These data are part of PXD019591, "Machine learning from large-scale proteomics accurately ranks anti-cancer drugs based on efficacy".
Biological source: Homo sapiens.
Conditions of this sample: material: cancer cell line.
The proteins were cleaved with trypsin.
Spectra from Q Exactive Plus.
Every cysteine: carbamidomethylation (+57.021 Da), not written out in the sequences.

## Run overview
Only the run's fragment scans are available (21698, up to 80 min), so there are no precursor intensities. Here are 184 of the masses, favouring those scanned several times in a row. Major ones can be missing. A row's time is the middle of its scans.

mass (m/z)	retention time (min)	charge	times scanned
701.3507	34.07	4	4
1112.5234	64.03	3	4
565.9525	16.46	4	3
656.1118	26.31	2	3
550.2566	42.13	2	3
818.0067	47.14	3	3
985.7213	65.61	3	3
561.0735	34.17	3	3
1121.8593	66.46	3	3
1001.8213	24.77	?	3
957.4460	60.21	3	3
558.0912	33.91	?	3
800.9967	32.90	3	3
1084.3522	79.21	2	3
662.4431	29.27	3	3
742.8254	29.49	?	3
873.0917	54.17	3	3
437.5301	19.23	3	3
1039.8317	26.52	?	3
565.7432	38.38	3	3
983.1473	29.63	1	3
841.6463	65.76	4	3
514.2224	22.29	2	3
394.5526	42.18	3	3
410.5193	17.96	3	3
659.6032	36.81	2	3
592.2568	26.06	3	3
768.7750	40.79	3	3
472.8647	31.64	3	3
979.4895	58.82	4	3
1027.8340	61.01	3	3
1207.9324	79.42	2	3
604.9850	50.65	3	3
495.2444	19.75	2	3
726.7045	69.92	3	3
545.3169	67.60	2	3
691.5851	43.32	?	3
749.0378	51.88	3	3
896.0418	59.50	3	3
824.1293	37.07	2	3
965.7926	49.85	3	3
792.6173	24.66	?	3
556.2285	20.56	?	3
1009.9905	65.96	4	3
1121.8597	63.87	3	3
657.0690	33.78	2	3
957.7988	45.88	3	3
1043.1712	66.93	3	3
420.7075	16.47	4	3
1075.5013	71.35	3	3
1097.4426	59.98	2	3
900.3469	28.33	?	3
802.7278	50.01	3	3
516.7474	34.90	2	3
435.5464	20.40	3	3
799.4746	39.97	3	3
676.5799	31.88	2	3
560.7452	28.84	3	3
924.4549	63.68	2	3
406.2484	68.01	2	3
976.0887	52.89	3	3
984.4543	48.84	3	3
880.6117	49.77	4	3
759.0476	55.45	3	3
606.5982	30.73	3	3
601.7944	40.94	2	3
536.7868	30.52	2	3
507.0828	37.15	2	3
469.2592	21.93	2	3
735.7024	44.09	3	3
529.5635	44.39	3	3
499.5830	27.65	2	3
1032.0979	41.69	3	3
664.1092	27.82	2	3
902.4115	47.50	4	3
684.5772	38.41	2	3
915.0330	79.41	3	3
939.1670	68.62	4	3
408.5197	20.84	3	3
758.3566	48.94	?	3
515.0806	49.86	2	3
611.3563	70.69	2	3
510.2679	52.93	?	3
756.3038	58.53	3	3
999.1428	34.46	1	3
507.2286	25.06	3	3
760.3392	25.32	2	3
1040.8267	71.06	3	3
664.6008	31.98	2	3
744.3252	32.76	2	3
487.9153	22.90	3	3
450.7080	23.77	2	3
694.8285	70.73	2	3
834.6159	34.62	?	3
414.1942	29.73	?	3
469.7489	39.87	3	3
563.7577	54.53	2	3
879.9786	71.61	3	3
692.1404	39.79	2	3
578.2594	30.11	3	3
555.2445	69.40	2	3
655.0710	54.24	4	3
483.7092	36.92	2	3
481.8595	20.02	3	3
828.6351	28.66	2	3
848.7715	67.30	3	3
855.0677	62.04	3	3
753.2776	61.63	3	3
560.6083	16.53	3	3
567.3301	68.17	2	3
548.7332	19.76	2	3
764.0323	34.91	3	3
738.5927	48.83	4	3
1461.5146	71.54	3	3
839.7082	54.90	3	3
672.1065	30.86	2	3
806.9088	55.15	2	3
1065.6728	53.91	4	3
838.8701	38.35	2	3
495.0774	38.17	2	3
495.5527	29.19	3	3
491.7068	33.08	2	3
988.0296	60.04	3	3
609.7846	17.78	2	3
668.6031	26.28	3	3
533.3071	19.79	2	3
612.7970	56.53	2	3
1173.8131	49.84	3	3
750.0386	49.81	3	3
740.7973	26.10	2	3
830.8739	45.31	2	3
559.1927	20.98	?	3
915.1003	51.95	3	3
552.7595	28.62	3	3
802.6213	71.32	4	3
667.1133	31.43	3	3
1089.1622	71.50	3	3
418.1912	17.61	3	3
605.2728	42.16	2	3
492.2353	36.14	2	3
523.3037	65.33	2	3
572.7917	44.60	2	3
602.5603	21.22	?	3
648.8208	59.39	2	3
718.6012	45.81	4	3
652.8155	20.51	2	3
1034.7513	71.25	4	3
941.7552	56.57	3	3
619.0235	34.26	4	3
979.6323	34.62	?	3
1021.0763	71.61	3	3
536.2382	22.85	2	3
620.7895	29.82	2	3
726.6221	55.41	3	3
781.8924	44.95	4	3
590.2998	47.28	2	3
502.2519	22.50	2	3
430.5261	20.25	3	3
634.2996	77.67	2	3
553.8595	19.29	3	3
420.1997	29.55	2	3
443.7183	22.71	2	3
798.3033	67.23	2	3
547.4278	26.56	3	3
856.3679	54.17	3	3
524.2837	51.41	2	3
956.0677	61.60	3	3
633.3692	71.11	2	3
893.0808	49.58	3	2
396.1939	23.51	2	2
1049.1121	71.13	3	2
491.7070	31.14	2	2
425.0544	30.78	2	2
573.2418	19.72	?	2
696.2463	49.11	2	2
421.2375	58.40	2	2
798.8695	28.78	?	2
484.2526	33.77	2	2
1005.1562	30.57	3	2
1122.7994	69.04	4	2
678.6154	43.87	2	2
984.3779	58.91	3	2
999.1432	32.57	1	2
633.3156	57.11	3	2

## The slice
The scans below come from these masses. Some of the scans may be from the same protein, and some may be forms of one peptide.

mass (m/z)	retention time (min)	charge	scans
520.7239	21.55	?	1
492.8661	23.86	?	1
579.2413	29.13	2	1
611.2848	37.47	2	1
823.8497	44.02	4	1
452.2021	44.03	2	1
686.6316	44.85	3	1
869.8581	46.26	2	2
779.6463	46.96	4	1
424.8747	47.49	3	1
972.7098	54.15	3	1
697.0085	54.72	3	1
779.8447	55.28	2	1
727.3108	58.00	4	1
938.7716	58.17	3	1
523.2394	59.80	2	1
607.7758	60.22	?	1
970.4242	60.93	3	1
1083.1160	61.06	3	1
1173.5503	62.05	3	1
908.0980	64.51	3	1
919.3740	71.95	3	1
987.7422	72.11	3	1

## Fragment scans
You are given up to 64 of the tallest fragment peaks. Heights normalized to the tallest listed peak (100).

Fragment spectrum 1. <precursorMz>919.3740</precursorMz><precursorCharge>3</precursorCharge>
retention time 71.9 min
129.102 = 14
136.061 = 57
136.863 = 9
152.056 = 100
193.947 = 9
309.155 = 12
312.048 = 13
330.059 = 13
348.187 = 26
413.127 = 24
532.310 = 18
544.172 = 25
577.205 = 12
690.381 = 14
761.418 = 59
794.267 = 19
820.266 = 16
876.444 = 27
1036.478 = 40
Best hit: LCTDS[+79.9663]LPETDDS[+79.9663]LLCDAGTAISGGK
ID confidence: 0.35
Not ruled out: LCTDSLPET[+79.9663]DDS[+79.9663]LLCDAGTAISGGK (prob. 0.15); LCT[+79.9663]DSLPETDDS[+79.9663]LLCDAGTAISGGK (prob. 0.10); LCTDS[+79.9663]LPET[+79.9663]DDSLLCDAGTAISGGK (prob. 0.10)
From: Histone-lysine N-methyltransferase 2D (KMT2D, O14686), if the peptide is right
Fragment annotation under the best match: y4 = 348.187 | y6 = 532.310 | y8 = 690.381 | y9 = 761.418 | y10 = 876.444 | y11 = 1036.478 | y1-H2O = 129.102

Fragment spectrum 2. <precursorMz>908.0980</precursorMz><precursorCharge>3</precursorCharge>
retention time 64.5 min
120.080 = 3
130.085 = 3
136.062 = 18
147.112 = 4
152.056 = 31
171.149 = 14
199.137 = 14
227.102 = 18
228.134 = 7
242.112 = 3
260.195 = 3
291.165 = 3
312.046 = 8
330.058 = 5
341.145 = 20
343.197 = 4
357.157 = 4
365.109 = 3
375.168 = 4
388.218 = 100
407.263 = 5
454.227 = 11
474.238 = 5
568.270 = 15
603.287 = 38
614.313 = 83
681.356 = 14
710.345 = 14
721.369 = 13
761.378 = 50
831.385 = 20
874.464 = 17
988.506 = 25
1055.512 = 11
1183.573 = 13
Best hit: VVGSMPTAGSAGS[+79.9663]VPENLNLFPEPGSK
ID confidence: 0.45
Not ruled out: VVGSMPTAGS[+79.9663]AGSVPENLNLFPEPGSK (prob. 0.25); VVGSMPT[+79.9663]AGSAGSVPENLNLFPEPGSK (prob. 0.20)
From: Stromal membrane-associated protein 2 (SMAP2, Q8WU79)
Fragment annotation under the best match: y1 = 147.112 | y3 = 291.165 | y4 = 388.218 | y6 = 614.313 | y7 = 761.378 | y8 = 874.464 | y9 = 988.506 | y13++ = 721.369 | b4 = 343.197 | b5 = 474.238 | y1-NH3 = 130.085 | b14-H3PO4 = 1183.573 | a2 = 171.149 | internal PE = 227.102 | internal NL = 228.134 | internal PGS = 242.112 | internal PEN = 341.145 | internal VGSM = 375.168 | internal PENL = 454.227 | internal PENLN = 568.270 | internal PENLNL = 681.356 | immonium F = 120.080

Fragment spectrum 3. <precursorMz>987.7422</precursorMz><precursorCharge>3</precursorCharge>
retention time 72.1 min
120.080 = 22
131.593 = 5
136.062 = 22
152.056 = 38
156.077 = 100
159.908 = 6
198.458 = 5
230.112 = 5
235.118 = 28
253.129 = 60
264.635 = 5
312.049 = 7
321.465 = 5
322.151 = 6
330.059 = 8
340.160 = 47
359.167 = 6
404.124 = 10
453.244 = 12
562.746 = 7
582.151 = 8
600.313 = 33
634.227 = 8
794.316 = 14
Best hit: NNS[+79.9663]GEAGGAATQELFCSACDQLFLSPH
ID confidence: 0.35
Not ruled out: NNSGEAGGAATQELFCS[+79.9663]ACDQLFLSPH (prob. 0.20)
From: Zinc finger protein 574 (ZNF574, Q6ZN55), if the peptide is right
Fragment annotation under the best match: y1 = 156.077 | y2 = 253.129 | y3 = 340.160 | y4 = 453.244 | y5 = 600.313 | b5 = 582.151 | y2-H2O = 235.118 | y3-H2O = 322.151 | internal TQ = 230.112 | internal CDQ = 404.124 | immonium F = 120.080

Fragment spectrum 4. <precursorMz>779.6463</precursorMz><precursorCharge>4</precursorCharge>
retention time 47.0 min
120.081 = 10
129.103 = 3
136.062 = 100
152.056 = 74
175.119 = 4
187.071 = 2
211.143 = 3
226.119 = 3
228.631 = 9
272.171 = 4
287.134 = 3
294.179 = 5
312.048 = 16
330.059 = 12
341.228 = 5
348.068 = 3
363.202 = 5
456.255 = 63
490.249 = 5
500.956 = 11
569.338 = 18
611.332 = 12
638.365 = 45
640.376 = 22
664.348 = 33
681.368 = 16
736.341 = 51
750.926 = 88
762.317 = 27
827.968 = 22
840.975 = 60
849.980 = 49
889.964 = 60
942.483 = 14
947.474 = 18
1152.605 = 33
Best hit: ALRPPHGPPRPGALT[+79.9663]PTPS[+79.9663]LSSQALPSPR
ID confidence: 0.50
Not ruled out: ALRPPHGPPRPGALT[+79.9663]PTPSLS[+79.9663]SQALPSPR (prob. 0.15); ALRPPHGPPRPGALT[+79.9663]PT[+79.9663]PSLSSQALPSPR (prob. 0.10); ALRPPHGPPRPGALT[+79.9663]PTPSLSS[+79.9663]QALPSPR (prob. 0.10)
From: Endothelial cell-selective adhesion molecule (ESAM, Q96AP7)
Fragment annotation under the best match: y1 = 175.119 | y2 = 272.171 | y4 = 456.255 | y4++ = 228.631 | y5 = 569.338 | y6 = 640.376 | b3 = 341.228 | y12-H3PO4++ = 611.332 | b15-H3PO4++ = 750.926 | b17-H3PO4++ = 849.980 | b17-H2O++ = 889.964 | internal PGA = 226.119 | internal SQA = 287.134

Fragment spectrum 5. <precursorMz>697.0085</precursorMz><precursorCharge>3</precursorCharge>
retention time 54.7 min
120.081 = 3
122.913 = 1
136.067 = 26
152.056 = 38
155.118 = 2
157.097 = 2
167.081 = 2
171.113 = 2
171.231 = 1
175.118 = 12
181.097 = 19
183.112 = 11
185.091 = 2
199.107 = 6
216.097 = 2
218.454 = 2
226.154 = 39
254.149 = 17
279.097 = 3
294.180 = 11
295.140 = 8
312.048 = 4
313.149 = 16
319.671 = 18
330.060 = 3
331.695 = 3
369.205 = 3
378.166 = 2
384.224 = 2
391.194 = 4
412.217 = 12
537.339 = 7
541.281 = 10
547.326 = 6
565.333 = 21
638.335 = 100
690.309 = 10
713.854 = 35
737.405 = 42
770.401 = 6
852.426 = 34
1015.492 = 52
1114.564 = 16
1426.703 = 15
Best hit: AS[+79.9663]LPTLPSQVYDVPTQHR
ID confidence: 0.95
Not ruled out: nothing close
From: Cas scaffolding protein family member 4 (CASS4, Q9NQ75)
Fragment annotation: y1 = 175.118 | y4 = 541.281 | y5 = 638.335 | y5++ = 319.671 | y6 = 737.405 | y6++ = 369.205 | y7 = 852.426 | y8 = 1015.492 | y9 = 1114.564 | y12 = 1426.703 | y12++ = 713.854 | y13++ = 770.401 | b3-H3PO4 = 254.149 | b6-H3PO4 = 565.333 | internal PS-CO = 157.097 | internal PS-H2O = 167.081 | internal PT-CO = 171.113 | internal PT-H2O = 181.097 | internal PS = 185.091 | internal PT = 199.107 | internal SQ = 216.097 | internal YD = 279.097 | internal PSQ-H2O = 295.140 | internal PSQ = 313.149 | internal VYD = 378.166 | internal QVY = 391.194 | internal PSQV = 412.217 | internal PSQVYD = 690.309

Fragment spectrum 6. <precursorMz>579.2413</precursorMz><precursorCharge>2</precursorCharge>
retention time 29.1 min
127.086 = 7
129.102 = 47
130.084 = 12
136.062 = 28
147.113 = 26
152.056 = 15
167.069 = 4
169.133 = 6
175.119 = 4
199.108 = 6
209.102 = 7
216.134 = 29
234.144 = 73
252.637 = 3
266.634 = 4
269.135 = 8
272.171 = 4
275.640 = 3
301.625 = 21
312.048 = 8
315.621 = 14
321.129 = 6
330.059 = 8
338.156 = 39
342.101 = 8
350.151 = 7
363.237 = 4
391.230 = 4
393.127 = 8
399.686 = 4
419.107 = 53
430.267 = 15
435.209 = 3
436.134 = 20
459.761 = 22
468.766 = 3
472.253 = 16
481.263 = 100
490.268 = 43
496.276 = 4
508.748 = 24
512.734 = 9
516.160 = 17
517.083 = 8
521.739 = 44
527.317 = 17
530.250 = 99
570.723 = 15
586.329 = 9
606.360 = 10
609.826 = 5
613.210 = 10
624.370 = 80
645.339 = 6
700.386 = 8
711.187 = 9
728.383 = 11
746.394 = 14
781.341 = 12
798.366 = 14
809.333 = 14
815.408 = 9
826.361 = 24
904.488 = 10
Best hit: no confident match

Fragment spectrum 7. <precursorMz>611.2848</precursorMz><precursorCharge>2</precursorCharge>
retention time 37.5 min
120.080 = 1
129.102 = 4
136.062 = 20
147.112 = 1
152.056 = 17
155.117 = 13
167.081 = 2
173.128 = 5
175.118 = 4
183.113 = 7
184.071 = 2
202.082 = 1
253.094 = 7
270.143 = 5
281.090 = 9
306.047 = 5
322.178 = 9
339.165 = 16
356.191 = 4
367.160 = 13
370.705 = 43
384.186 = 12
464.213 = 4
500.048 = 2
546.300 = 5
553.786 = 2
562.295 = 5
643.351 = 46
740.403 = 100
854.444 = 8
Best hit: S[+79.9663]ISNPPGSNLR
ID confidence: 0.95
Not ruled out: nothing close
From: Serine/threonine-protein kinase WNK1 (WNK1, Q9H4A3)
Fragment annotation: y1 = 175.118 | y5 = 546.300 | y6 = 643.351 | y6++ = 322.178 | y7 = 740.403 | y7++ = 370.705 | y8 = 854.444 | b2 = 281.090 | b2-H3PO4 = 183.113 | b3-H3PO4 = 270.143 | b4-H3PO4 = 384.186 | a2 = 253.094 | precursor-H3PO4++ = 562.295 | internal SN-H2O = 184.071 | internal SN = 202.082 | internal PPGS = 339.165

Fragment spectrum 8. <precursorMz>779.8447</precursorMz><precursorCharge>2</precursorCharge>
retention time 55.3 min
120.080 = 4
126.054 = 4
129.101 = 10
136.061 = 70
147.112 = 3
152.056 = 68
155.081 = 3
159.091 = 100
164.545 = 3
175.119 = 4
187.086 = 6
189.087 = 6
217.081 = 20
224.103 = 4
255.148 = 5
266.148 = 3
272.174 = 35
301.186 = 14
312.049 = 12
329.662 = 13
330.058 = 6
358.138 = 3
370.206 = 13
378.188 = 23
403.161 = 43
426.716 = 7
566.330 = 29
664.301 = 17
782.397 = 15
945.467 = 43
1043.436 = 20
Best hit: SEWIYDTPVS[+79.9663]PGK
ID confidence: 0.99
Not ruled out: nothing close
From: Cas scaffolding protein family member 4 (CASS4, Q9NQ75)
Fragment annotation: y1 = 147.112 | y3 = 301.186 | y6 = 664.301 | y9 = 1043.436 | b2 = 217.081 | b3 = 403.161 | y1-H2O = 129.101 | y4-H3PO4 = 370.206 | y6-H3PO4 = 566.330 | y8-H3PO4 = 782.397 | y9-H3PO4 = 945.467 | a2 = 189.087 | internal PG = 155.081 | immonium W = 159.091

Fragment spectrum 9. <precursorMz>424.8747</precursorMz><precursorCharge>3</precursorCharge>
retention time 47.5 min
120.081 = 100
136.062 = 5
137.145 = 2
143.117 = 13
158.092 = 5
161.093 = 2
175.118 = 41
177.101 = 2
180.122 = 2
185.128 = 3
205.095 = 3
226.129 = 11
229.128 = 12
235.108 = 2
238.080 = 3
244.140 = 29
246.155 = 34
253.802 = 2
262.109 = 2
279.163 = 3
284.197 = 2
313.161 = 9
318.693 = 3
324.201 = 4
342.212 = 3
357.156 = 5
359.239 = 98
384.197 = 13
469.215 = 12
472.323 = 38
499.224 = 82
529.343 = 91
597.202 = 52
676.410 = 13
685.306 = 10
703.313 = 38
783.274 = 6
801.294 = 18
Best hit: RSS[+79.9663]ADFGLLAR
ID confidence: 0.75
Not ruled out: RS[+79.9663]SADFGLLAR (prob. 0.20)
From: Exocyst complex component 3-like protein 2 (EXOC3L2, Q2M3D2)
Fragment annotation under the best match: y1 = 175.118 | y2 = 246.155 | y3 = 359.239 | y3++ = 180.122 | y4 = 472.323 | y5 = 529.343 | y6 = 676.410 | b2 = 244.140 | b5 = 597.202 | b7 = 801.294 | y1-NH3 = 158.092 | y2-NH3 = 229.128 | y3-NH3 = 342.212 | b2-H2O = 226.129 | b3-H3PO4 = 313.161 | b4-H3PO4 = 384.197 | b5-H3PO4 = 499.224 | b7-H3PO4 = 703.313 | b7-H2O = 783.274 | internal FG-CO = 177.101 | internal LA = 185.128 | internal FG = 205.095 | internal GLL = 284.197 | immonium F = 120.081

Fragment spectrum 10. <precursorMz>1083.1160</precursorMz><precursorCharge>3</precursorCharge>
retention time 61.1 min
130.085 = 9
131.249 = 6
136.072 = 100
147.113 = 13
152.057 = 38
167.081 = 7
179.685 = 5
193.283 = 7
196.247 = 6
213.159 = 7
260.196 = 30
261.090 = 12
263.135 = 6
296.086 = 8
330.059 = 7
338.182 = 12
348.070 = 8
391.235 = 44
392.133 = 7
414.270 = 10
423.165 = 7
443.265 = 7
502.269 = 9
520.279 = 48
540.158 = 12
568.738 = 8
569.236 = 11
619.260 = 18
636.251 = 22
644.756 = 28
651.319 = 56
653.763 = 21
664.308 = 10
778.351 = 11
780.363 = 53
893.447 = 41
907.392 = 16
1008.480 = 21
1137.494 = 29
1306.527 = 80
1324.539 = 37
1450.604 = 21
Best hit: HLSPNDNENDTSYVIES[+79.9663]DEDLEMEMLK
ID confidence: 0.95
Not ruled out: nothing close
From: Bifunctional 3'-5' exonuclease/ATP-dependent helicase WRN (WRN, Q14191)
Fragment annotation: y1 = 147.113 | y2 = 260.196 | y3 = 391.235 | y4 = 520.279 | y5 = 651.319 | y6 = 780.363 | y7 = 893.447 | y8 = 1008.480 | b3 = 338.182 | b6 = 664.308 | b7 = 778.351 | b8 = 907.392 | b10++ = 568.738 | b11++ = 619.260 | b12 = 1324.539 | y1-NH3 = 130.085 | y4-H2O = 502.269 | y12-H3PO4 = 1450.604 | b12-H2O = 1306.527 | b12-H2O++ = 653.763 | internal VI = 213.159 | internal EM = 261.090 | internal MEM = 392.133 | b10++ iso1 = 569.236

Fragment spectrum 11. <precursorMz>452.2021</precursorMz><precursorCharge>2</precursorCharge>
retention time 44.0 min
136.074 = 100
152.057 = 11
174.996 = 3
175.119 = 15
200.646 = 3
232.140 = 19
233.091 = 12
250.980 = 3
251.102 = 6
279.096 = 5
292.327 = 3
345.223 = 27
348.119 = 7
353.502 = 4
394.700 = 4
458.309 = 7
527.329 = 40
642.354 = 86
Best hit: YDS[+79.9663]LLGR
ID confidence: 0.99
Not ruled out: nothing close
From: Protein phosphatase 1 regulatory subunit 12A (PPP1R12A, O14974)
Fragment annotation: y1 = 175.119 | y2 = 232.140 | y3 = 345.223 | y4 = 458.309 | b2 = 279.096 | y5-H3PO4 = 527.329 | y6-H3PO4 = 642.354 | b3-H3PO4 = 348.119 | a2 = 251.102 | immonium Y = 136.074

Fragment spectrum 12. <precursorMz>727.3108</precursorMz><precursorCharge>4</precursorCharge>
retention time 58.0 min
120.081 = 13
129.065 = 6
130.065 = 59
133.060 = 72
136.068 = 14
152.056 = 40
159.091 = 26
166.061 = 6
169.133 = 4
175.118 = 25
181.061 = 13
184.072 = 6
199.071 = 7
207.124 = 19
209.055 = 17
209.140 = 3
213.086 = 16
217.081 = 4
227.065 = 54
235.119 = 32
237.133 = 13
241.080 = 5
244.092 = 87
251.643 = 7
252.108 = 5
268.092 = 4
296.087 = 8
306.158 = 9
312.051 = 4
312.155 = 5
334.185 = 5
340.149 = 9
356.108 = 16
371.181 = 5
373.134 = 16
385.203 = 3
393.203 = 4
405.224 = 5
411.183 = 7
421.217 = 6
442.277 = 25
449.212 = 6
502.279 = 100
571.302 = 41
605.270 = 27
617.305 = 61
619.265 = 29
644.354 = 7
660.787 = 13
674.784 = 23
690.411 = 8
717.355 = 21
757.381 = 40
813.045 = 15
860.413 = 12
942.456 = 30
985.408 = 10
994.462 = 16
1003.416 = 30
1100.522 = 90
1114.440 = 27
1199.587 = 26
Best hit: DQEPDVHYDFEPHVSANAWS[+79.9663]PVMR
ID confidence: 0.99
Not ruled out: nothing close
From: Rho GTPase-activating protein 45 (ARHGAP45, Q92619)
Fragment annotation: y1 = 175.118 | y2 = 306.158 | y3 = 405.224 | y4 = 502.279 | y4++ = 251.643 | b2 = 244.092 | b3 = 373.134 | y5-H3PO4 = 571.302 | y6-H3PO4 = 757.381 | y8-H3PO4 = 942.456 | y10-H3PO4 = 1100.522 | y11-H3PO4 = 1199.587 | y13-H3PO4++ = 717.355 | y17-H3PO4++ = 994.462 | b2-NH3 = 227.065 | b3-NH3 = 356.108 | internal PH-CO = 207.124 | internal VH-CO = 209.140 | internal PD = 213.086 | internal PH = 235.119 | internal VH = 237.133 | internal PDV = 312.155 | internal PHV = 334.185 | internal PHVS = 421.217 | internal PDVH = 449.212 | immonium F = 120.081 | immonium W = 159.091

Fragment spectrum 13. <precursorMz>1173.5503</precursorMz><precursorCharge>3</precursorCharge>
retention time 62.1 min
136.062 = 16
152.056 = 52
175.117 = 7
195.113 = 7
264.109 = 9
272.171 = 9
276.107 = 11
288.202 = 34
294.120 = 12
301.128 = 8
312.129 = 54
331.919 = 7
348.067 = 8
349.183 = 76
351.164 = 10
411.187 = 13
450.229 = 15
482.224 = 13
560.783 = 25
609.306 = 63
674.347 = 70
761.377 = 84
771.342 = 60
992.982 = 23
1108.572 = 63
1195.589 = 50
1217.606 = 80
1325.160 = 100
Best hit: SSHYGGS[+79.9663]LPNVNQIGSGLAEFQSPLHSPLDSSR
ID confidence: 0.80
Not ruled out: nothing close
From: CREB-regulated transcription coactivator 2 (CRTC2, Q53ET0), if the peptide is right
Fragment annotation: y1 = 175.117 | y3 = 349.183 | y6 = 674.347 | y7 = 761.377 | y10 = 1108.572 | y11 = 1195.589 | y19++ = 992.982 | b3 = 312.129 | b3-H2O = 294.120 | b8-H3PO4 = 771.342 | internal HY = 301.128

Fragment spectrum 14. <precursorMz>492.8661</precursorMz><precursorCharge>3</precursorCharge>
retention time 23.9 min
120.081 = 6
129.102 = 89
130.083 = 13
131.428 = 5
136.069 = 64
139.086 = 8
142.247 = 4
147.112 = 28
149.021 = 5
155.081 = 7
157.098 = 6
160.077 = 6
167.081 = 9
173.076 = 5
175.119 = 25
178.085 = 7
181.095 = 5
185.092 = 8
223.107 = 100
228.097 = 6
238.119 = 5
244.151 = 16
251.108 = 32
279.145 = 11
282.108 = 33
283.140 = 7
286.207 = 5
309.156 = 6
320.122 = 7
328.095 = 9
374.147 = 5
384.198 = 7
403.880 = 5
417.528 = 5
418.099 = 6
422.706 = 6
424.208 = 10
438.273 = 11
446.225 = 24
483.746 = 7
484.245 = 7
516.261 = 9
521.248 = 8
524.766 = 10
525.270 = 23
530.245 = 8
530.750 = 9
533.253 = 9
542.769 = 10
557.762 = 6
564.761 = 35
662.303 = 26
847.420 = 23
Best hit: SYS[+79.9663]PDGKESPSDK
ID confidence: 0.98
Not ruled out: nothing close
From: Matrin-3 (MATR3, P43243)
Fragment annotation: y1 = 147.112 | y4 = 446.225 | y5 = 533.253 | y6 = 662.303 | y8 = 847.420 | y8++ = 424.208 | y10++ = 530.245 | b3 = 418.099 | y1-H2O = 129.102 | y10-H2O++ = 521.248 | y11-H3PO4++ = 564.761 | b3-H3PO4 = 320.122 | a2 = 223.107 | y10++ iso1 = 530.750

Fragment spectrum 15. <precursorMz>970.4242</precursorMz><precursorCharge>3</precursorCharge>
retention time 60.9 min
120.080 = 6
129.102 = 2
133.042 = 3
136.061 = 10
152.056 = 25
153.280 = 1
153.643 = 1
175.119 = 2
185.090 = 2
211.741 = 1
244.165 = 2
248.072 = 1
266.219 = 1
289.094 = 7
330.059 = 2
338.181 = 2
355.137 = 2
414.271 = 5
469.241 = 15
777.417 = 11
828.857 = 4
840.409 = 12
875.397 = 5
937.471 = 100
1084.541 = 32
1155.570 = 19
Best hit: IGLNNS[+79.9663]PVN[+0.9840]GNSSCQMAFPSSQSLYR
ID confidence: 0.65
Not ruled out: IGLNNS[+79.9663]PVNGN[+0.9840]SSCQMAFPSSQSLYR (prob. 0.15)
From: Forkhead box protein C1 (FOXC1, Q12948)
Fragment annotation under the best match: y1 = 175.119 | y2 = 338.181 | y7 = 840.409 | y8 = 937.471 | y8++ = 469.241 | y9 = 1084.541 | y10 = 1155.570 | b8 = 875.397 | b8-H3PO4 = 777.417 | internal PS = 185.090 | internal CQ = 289.094 | immonium F = 120.080 | immonium C(cam) = 133.042

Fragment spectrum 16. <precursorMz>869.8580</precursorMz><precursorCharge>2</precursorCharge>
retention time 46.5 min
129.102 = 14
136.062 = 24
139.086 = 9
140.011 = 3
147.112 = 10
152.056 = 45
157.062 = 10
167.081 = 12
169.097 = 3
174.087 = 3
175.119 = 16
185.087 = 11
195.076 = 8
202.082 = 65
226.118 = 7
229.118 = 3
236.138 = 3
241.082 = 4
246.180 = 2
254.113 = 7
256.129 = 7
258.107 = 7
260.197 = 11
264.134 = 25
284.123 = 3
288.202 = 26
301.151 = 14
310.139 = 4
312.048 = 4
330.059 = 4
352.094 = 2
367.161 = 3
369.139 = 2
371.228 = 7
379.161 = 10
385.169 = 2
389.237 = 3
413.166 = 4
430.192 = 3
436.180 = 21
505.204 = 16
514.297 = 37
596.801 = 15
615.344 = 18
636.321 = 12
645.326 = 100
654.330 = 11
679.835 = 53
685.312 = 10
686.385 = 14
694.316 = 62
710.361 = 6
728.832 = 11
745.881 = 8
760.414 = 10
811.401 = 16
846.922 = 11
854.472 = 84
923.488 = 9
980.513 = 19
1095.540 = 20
Best hit: SPS[+79.9663]PPDGS[+79.9663]PAATPEIR
ID confidence: 0.70
Not ruled out: S[+79.9663]PSPPDGS[+79.9663]PAATPEIR (prob. 0.30)
From: Myc box-dependent-interacting protein 1 (BIN1, O00499)
Fragment annotation under the best match: y1 = 175.119 | y2 = 288.202 | y4 = 514.297 | y5 = 615.344 | y6 = 686.385 | y8 = 854.472 | y13++ = 694.316 | b3 = 352.094 | y9-H3PO4 = 923.488 | y10-H3PO4 = 980.513 | y11-H3PO4 = 1095.540 | y12-H3PO4++ = 596.801 | y13-H3PO4++ = 645.326 | y13-H2O++ = 685.312 | y14-H3PO4++ = 728.832 | b2-H2O = 167.081 | b3-H3PO4 = 254.113 | internal PA = 169.097 | internal PPD = 310.139 | internal PPDG = 367.161

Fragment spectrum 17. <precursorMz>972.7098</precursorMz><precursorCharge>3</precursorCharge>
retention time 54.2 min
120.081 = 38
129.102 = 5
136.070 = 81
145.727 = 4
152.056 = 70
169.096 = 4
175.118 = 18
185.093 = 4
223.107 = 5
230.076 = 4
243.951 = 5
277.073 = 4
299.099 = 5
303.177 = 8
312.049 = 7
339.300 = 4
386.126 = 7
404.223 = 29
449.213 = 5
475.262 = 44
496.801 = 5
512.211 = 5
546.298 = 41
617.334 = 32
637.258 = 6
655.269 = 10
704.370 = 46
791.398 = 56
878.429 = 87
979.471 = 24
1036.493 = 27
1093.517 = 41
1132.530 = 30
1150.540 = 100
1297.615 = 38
Best hit: unidentified

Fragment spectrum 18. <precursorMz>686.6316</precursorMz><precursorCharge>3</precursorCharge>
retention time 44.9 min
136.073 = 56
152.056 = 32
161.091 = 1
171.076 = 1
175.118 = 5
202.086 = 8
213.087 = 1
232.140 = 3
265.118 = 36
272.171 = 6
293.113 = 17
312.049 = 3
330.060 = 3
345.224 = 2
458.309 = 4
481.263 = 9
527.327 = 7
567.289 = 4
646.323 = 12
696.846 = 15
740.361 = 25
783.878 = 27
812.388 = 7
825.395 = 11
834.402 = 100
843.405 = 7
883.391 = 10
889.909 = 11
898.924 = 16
Relative to scan 11, this peptide measures about 1154.48 Da heavier. The peaks in common include that scan's y1, y2, y3 and y4.
Best hit: YETSSTSAGDRYDS[+79.9663]LLGR
ID confidence: 0.99
Not ruled out: nothing close
From: Protein phosphatase 1 regulatory subunit 12A (PPP1R12A, O14974)
Fragment annotation: y1 = 175.118 | y2 = 232.140 | y3 = 345.224 | y4 = 458.309 | y16++ = 883.391 | b2 = 293.113 | y5-H3PO4 = 527.327 | y8-H3PO4++ = 481.263 | y10-H3PO4++ = 567.289 | y12-H3PO4++ = 646.323 | y13-H3PO4++ = 696.846 | y14-H3PO4++ = 740.361 | y15-H3PO4++ = 783.878 | y16-H3PO4++ = 834.402 | y17-H3PO4++ = 898.924 | a2 = 265.118

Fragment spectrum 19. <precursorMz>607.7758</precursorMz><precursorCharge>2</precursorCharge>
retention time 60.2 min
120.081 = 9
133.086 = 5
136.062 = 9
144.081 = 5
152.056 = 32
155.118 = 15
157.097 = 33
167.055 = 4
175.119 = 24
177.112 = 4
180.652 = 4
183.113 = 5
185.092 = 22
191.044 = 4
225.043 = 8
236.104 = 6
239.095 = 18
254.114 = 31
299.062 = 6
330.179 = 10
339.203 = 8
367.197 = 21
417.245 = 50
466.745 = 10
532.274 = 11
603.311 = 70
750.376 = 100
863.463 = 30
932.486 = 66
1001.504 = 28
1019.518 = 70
Best hit: PSS[+79.9663]LFADLER
ID confidence: 0.99
Not ruled out: nothing close
From: RNA-binding protein MEX3B (MEX3B, Q6ZN04)
Fragment annotation: y1 = 175.119 | y3 = 417.245 | y4 = 532.274 | y5 = 603.311 | y6 = 750.376 | y7 = 863.463 | b2 = 185.092 | y8-H3PO4 = 932.486 | y8-H3PO4++ = 466.745 | y9-H3PO4 = 1019.518 | b3-H3PO4 = 254.114 | b4-H3PO4 = 367.197 | a2 = 157.097 | immonium F = 120.081

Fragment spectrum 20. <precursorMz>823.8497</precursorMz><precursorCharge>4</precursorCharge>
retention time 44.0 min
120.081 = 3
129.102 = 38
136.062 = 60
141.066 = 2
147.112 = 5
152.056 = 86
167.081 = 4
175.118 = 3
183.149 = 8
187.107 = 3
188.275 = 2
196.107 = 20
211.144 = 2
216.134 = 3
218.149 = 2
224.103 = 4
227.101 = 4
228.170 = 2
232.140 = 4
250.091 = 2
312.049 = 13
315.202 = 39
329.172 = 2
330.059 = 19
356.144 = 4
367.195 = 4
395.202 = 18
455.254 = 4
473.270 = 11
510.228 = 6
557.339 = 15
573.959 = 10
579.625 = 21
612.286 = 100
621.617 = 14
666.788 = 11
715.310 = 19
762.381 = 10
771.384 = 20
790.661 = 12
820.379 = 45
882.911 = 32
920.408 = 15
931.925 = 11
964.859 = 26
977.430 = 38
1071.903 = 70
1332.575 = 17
Best hit: KSS[+79.9663]FNVSDVARPEAAGS[+79.9663]PPEEGGCTEGTPAK
ID confidence: 0.55
Not ruled out: KSSFNVS[+79.9663]DVARPEAAGS[+79.9663]PPEEGGCTEGTPAK (prob. 0.30)
From: Rho GTPase-activating protein 45 (ARHGAP45, Q92619)
Fragment annotation under the best match: y1 = 147.112 | y2 = 218.149 | y3 = 315.202 | y5 = 473.270 | y9 = 920.408 | y10 = 977.430 | y13 = 1332.575 | y13++ = 666.788 | y14++ = 715.310 | b2 = 216.134 | b15++ = 820.379 | y1-H2O = 129.102 | y5-H2O = 455.254 | b15-H3PO4++ = 771.384 | b18-H3PO4++ = 931.925 | internal PEE = 356.144 | immonium F = 120.081

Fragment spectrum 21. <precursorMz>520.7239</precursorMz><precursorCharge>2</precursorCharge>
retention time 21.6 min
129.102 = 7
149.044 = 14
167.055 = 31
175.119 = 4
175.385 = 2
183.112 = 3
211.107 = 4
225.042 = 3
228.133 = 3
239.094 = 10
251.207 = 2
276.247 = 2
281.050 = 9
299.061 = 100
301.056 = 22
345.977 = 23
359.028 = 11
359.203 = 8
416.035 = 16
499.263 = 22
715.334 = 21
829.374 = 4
Best hit: LNSEAS[+79.9663]PSR
ID confidence: 0.98
Not ruled out: nothing close
From: Chromatin assembly factor 1 subunit A (CHAF1A, Q13111)
Fragment annotation: y1 = 175.119 | y3 = 359.203 | b2 = 228.133 | y5-H3PO4 = 499.263 | y7-H3PO4 = 715.334 | y8-H3PO4 = 829.374 | b2-NH3 = 211.107

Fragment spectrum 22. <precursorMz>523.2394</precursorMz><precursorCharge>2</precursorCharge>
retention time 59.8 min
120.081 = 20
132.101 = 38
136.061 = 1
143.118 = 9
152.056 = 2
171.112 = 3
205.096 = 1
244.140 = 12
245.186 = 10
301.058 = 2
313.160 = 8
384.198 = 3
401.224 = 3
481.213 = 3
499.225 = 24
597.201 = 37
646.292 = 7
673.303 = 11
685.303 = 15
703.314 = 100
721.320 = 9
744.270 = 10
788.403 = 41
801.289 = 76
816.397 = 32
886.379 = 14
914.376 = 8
Best hit: RSS[+79.9663]ADFGLL
ID confidence: 0.90
Not ruled out: RS[+79.9663]SADFGLL (prob. 0.10)
From: Exocyst complex component 3-like protein 2 (EXOC3L2, Q2M3D2)
Fragment annotation under the best match: y1 = 132.101 | y2 = 245.186 | b2 = 244.140 | b5 = 597.201 | b6 = 744.270 | b7 = 801.289 | b8 = 914.376 | b3-H3PO4 = 313.160 | b4-H3PO4 = 384.198 | b5-H3PO4 = 499.225 | b6-H3PO4 = 646.292 | b7-H3PO4 = 703.314 | b8-H3PO4 = 816.397 | a8 = 886.379 | internal GL-CO = 143.118 | internal GL = 171.112 | internal FG = 205.096 | immonium F = 120.081

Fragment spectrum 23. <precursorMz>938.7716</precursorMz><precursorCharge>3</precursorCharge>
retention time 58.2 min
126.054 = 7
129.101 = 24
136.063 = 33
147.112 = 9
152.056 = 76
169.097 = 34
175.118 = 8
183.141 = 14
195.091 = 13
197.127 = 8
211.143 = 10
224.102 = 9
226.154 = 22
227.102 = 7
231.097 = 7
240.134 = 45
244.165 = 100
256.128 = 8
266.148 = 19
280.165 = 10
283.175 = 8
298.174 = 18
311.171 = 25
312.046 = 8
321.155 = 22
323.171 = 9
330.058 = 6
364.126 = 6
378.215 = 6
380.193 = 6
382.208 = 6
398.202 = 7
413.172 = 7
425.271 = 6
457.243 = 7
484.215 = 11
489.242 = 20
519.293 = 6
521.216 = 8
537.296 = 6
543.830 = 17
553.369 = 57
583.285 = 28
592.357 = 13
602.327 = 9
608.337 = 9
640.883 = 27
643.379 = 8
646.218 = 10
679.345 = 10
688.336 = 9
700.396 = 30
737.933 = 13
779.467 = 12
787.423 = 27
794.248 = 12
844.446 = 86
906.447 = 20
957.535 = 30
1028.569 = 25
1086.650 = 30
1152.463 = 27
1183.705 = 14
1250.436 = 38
Best hit: TEN[+0.9840]GTCPSPPQPLS[+79.9663]PAAALGSGSAAAVPK
ID confidence: 0.85
Not ruled out: nothing close
From: Forkhead box protein C1 (FOXC1, Q12948)
Fragment annotation: y1 = 147.112 | y2 = 244.165 | y7 = 643.379 | y8 = 700.396 | y9 = 787.423 | y10 = 844.446 | y11 = 957.535 | y12 = 1028.569 | b2 = 231.097 | y1-H2O = 129.101 | y2-H2O = 226.154 | b6-H2O = 646.218 | b11-H2O = 1152.463 | internal PAA = 240.134 | internal PAAA = 311.171 | internal PPQ = 323.171

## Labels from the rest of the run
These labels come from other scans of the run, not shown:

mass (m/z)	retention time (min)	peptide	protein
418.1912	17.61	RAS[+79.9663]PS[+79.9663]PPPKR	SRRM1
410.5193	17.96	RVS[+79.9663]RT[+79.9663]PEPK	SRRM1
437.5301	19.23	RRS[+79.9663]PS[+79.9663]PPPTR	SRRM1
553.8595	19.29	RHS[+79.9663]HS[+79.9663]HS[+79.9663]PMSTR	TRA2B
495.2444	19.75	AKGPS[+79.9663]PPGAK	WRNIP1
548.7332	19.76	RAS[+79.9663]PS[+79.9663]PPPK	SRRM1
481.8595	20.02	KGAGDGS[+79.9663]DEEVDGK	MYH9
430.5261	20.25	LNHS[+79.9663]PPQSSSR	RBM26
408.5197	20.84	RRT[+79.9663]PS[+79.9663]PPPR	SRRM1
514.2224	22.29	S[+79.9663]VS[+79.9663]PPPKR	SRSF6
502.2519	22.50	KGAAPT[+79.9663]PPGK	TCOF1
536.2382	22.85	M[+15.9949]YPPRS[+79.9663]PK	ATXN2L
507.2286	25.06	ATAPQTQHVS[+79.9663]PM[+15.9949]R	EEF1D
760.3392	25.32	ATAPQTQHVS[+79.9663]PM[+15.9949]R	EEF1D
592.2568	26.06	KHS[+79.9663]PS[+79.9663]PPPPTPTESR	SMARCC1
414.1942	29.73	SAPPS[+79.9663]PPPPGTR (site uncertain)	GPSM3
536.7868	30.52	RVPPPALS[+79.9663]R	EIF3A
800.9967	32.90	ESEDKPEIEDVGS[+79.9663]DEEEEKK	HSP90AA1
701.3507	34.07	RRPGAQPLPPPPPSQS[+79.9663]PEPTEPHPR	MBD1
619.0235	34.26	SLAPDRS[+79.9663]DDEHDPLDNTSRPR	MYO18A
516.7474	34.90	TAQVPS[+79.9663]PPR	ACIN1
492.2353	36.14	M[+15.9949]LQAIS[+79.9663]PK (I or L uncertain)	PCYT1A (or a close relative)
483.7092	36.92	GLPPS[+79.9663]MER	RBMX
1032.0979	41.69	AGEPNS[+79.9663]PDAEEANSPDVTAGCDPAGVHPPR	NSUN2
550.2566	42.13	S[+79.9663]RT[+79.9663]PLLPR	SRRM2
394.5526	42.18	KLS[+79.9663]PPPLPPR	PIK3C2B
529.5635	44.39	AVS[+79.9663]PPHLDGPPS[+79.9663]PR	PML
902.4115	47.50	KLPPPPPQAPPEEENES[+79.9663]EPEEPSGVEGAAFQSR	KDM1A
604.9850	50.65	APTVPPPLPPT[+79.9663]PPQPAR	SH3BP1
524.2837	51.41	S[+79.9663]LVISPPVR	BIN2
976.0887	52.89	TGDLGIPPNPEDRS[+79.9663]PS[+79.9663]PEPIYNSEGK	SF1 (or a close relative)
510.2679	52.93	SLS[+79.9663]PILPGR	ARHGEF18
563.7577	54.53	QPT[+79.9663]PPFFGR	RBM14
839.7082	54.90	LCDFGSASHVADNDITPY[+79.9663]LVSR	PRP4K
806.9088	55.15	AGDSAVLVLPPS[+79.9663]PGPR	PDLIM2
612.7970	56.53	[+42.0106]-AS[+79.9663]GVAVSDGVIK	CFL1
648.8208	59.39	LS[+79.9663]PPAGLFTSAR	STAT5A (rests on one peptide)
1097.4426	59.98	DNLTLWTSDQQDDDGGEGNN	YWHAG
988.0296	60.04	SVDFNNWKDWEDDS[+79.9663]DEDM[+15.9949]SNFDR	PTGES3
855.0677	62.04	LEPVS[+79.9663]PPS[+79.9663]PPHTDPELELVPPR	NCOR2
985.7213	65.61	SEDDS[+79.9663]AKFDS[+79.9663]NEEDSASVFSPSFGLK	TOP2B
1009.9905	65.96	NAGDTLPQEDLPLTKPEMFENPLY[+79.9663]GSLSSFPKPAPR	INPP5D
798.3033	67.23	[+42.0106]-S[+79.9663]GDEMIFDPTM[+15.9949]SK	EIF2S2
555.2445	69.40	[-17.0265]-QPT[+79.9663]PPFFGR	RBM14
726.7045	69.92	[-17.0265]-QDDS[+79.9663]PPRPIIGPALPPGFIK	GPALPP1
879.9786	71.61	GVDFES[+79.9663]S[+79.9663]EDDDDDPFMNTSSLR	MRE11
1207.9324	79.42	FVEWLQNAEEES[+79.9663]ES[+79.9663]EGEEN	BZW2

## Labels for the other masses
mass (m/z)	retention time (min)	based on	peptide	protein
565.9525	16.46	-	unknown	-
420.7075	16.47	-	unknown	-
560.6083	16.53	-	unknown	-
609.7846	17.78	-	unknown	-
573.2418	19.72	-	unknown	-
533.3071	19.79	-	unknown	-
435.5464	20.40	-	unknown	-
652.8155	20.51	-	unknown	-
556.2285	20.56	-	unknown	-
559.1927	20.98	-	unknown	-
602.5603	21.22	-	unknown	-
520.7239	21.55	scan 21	LNSEAS[+79.9663]PSR	CHAF1A
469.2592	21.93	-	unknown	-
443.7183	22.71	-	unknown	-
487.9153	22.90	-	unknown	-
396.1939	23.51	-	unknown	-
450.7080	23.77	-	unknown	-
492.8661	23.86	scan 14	SYS[+79.9663]PDGKESPSDK	MATR3
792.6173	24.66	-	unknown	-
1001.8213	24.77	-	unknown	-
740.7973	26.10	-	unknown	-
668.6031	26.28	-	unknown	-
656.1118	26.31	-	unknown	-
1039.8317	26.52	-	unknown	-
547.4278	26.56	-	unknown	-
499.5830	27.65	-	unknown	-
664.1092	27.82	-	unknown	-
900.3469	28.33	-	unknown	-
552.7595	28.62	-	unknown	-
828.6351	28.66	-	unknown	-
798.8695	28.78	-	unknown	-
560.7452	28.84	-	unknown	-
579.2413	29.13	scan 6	unknown	-
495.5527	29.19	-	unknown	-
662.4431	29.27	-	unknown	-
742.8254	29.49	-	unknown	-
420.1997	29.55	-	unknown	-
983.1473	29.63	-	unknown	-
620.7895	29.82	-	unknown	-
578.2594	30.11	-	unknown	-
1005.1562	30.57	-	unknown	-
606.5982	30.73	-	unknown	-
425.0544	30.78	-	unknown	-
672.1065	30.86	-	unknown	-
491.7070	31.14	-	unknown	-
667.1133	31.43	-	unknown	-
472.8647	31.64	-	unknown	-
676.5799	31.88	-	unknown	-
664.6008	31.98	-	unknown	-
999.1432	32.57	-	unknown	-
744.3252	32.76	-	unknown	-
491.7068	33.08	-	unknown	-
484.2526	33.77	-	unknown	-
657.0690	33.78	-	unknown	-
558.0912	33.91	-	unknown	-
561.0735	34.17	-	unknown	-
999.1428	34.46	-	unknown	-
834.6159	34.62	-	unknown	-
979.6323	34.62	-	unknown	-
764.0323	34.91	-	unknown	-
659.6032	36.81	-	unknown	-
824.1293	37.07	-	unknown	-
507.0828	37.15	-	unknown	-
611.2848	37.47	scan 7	S[+79.9663]ISNPPGSNLR	WNK1
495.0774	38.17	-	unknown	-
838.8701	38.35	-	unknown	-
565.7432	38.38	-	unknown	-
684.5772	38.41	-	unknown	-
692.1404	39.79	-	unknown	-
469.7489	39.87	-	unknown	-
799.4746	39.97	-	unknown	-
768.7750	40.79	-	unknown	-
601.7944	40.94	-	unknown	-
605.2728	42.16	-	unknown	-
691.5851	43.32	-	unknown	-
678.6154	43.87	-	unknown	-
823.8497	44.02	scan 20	KSS[+79.9663]FNVSDVARPEAAGS[+79.9663]PPEEGGCTEGTPAK (site uncertain)	ARHGAP45
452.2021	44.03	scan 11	YDS[+79.9663]LLGR	PPP1R12A
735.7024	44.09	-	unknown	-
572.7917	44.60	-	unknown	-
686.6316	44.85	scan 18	YETSSTSAGDRYDS[+79.9663]LLGR	PPP1R12A
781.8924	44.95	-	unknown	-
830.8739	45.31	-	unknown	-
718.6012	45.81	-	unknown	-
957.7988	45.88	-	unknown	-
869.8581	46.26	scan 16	SPS[+79.9663]PPDGS[+79.9663]PAATPEIR (site uncertain)	BIN1
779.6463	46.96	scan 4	ALRPPHGPPRPGALT[+79.9663]PTPS[+79.9663]LSSQALPSPR (site uncertain)	ESAM
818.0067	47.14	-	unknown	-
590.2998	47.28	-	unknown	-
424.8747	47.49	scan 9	RSS[+79.9663]ADFGLLAR (site uncertain)	EXOC3L2
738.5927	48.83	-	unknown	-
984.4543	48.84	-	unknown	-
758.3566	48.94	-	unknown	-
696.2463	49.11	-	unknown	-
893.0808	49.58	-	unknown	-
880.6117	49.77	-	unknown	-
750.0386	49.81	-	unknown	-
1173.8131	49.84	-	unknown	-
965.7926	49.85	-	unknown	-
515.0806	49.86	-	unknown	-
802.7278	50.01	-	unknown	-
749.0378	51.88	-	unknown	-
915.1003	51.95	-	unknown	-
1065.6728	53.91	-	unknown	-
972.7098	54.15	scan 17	unknown	-
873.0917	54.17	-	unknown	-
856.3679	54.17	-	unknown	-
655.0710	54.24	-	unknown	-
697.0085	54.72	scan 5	AS[+79.9663]LPTLPSQVYDVPTQHR	CASS4
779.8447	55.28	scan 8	SEWIYDTPVS[+79.9663]PGK	CASS4
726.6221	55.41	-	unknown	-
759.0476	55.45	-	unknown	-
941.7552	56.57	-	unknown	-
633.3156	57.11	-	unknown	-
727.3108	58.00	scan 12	DQEPDVHYDFEPHVSANAWS[+79.9663]PVMR	ARHGAP45
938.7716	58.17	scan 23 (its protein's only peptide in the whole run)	TEN[+0.9840]GTCPSPPQPLS[+79.9663]PAAALGSGSAAAVPK	FOXC1 (rests on one peptide)
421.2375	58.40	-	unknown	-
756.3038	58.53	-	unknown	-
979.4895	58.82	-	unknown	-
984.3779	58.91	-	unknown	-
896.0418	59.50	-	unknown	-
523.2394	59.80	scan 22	RSS[+79.9663]ADFGLL (site uncertain)	EXOC3L2
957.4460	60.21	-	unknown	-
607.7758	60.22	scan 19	PSS[+79.9663]LFADLER	MEX3B
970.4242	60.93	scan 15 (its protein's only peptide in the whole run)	IGLNNS[+79.9663]PVN[+0.9840]GNSSCQMAFPSSQSLYR (uncertain)	FOXC1 (rests on one peptide)
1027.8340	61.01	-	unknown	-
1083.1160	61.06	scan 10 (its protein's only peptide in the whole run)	HLSPNDNENDTSYVIES[+79.9663]DEDLEMEMLK	WRN (rests on one peptide)
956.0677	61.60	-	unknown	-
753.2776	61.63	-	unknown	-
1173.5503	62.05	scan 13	SSHYGGS[+79.9663]LPNVNQIGSGLAEFQSPLHSPLDSSR (uncertain)	CRTC2, if the peptide is right
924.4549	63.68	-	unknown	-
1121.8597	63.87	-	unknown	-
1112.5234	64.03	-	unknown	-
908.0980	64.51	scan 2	VVGSMPTAGSAGS[+79.9663]VPENLNLFPEPGSK (site uncertain)	SMAP2
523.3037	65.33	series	likely an ethoxylated polymer, in a series with steps of C2H4O	-
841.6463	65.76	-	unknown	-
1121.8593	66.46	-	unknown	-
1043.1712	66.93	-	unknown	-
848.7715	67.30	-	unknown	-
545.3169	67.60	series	likely an ethoxylated polymer, in a series with steps of C2H4O	-
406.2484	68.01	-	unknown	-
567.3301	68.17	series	likely an ethoxylated polymer, in a series with steps of C2H4O	-
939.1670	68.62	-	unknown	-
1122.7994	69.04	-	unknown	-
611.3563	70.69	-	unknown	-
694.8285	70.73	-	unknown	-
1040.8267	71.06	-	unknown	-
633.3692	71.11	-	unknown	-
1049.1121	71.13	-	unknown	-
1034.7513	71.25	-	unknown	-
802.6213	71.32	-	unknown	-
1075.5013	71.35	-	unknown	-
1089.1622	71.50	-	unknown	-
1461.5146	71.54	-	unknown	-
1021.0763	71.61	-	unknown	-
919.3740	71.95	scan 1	LCTDS[+79.9663]LPETDDS[+79.9663]LLCDAGTAISGGK (only a guess)	KMT2D, if the peptide is right
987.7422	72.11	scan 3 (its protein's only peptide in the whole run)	NNS[+79.9663]GEAGGAATQELFCSACDQLFLSPH (only a guess)	ZNF574, if the peptide is right (rests on one peptide)
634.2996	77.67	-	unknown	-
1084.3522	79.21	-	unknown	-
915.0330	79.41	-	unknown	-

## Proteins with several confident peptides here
- Scans 5 and 8: 2 peptides of Cas scaffolding protein family member 4 (CASS4, Q9NQ75). These scans cover residues 164-181 and 240-252 of its 786 residues.
- Scans 9 and 22: 2 peptides of Exocyst complex component 3-like protein 2 (EXOC3L2, Q2M3D2). These scans cover residues 99-109 of its 802 residues.
- Scans 11 and 18: 2 peptides of Protein phosphatase 1 regulatory subunit 12A (PPP1R12A, O14974). These scans cover residues 890-907 of its 1030 residues.
- Scans 12 and 20: 2 peptides of Rho GTPase-activating protein 45 (ARHGAP45, Q92619). These scans cover residues 550-573 and 576-606 of its 1136 residues.
- Scans 15 and 23: 2 peptides of Forkhead box protein C1 (FOXC1, Q12948). These scans cover residues 228-256 and 516-541 of its 553 residues.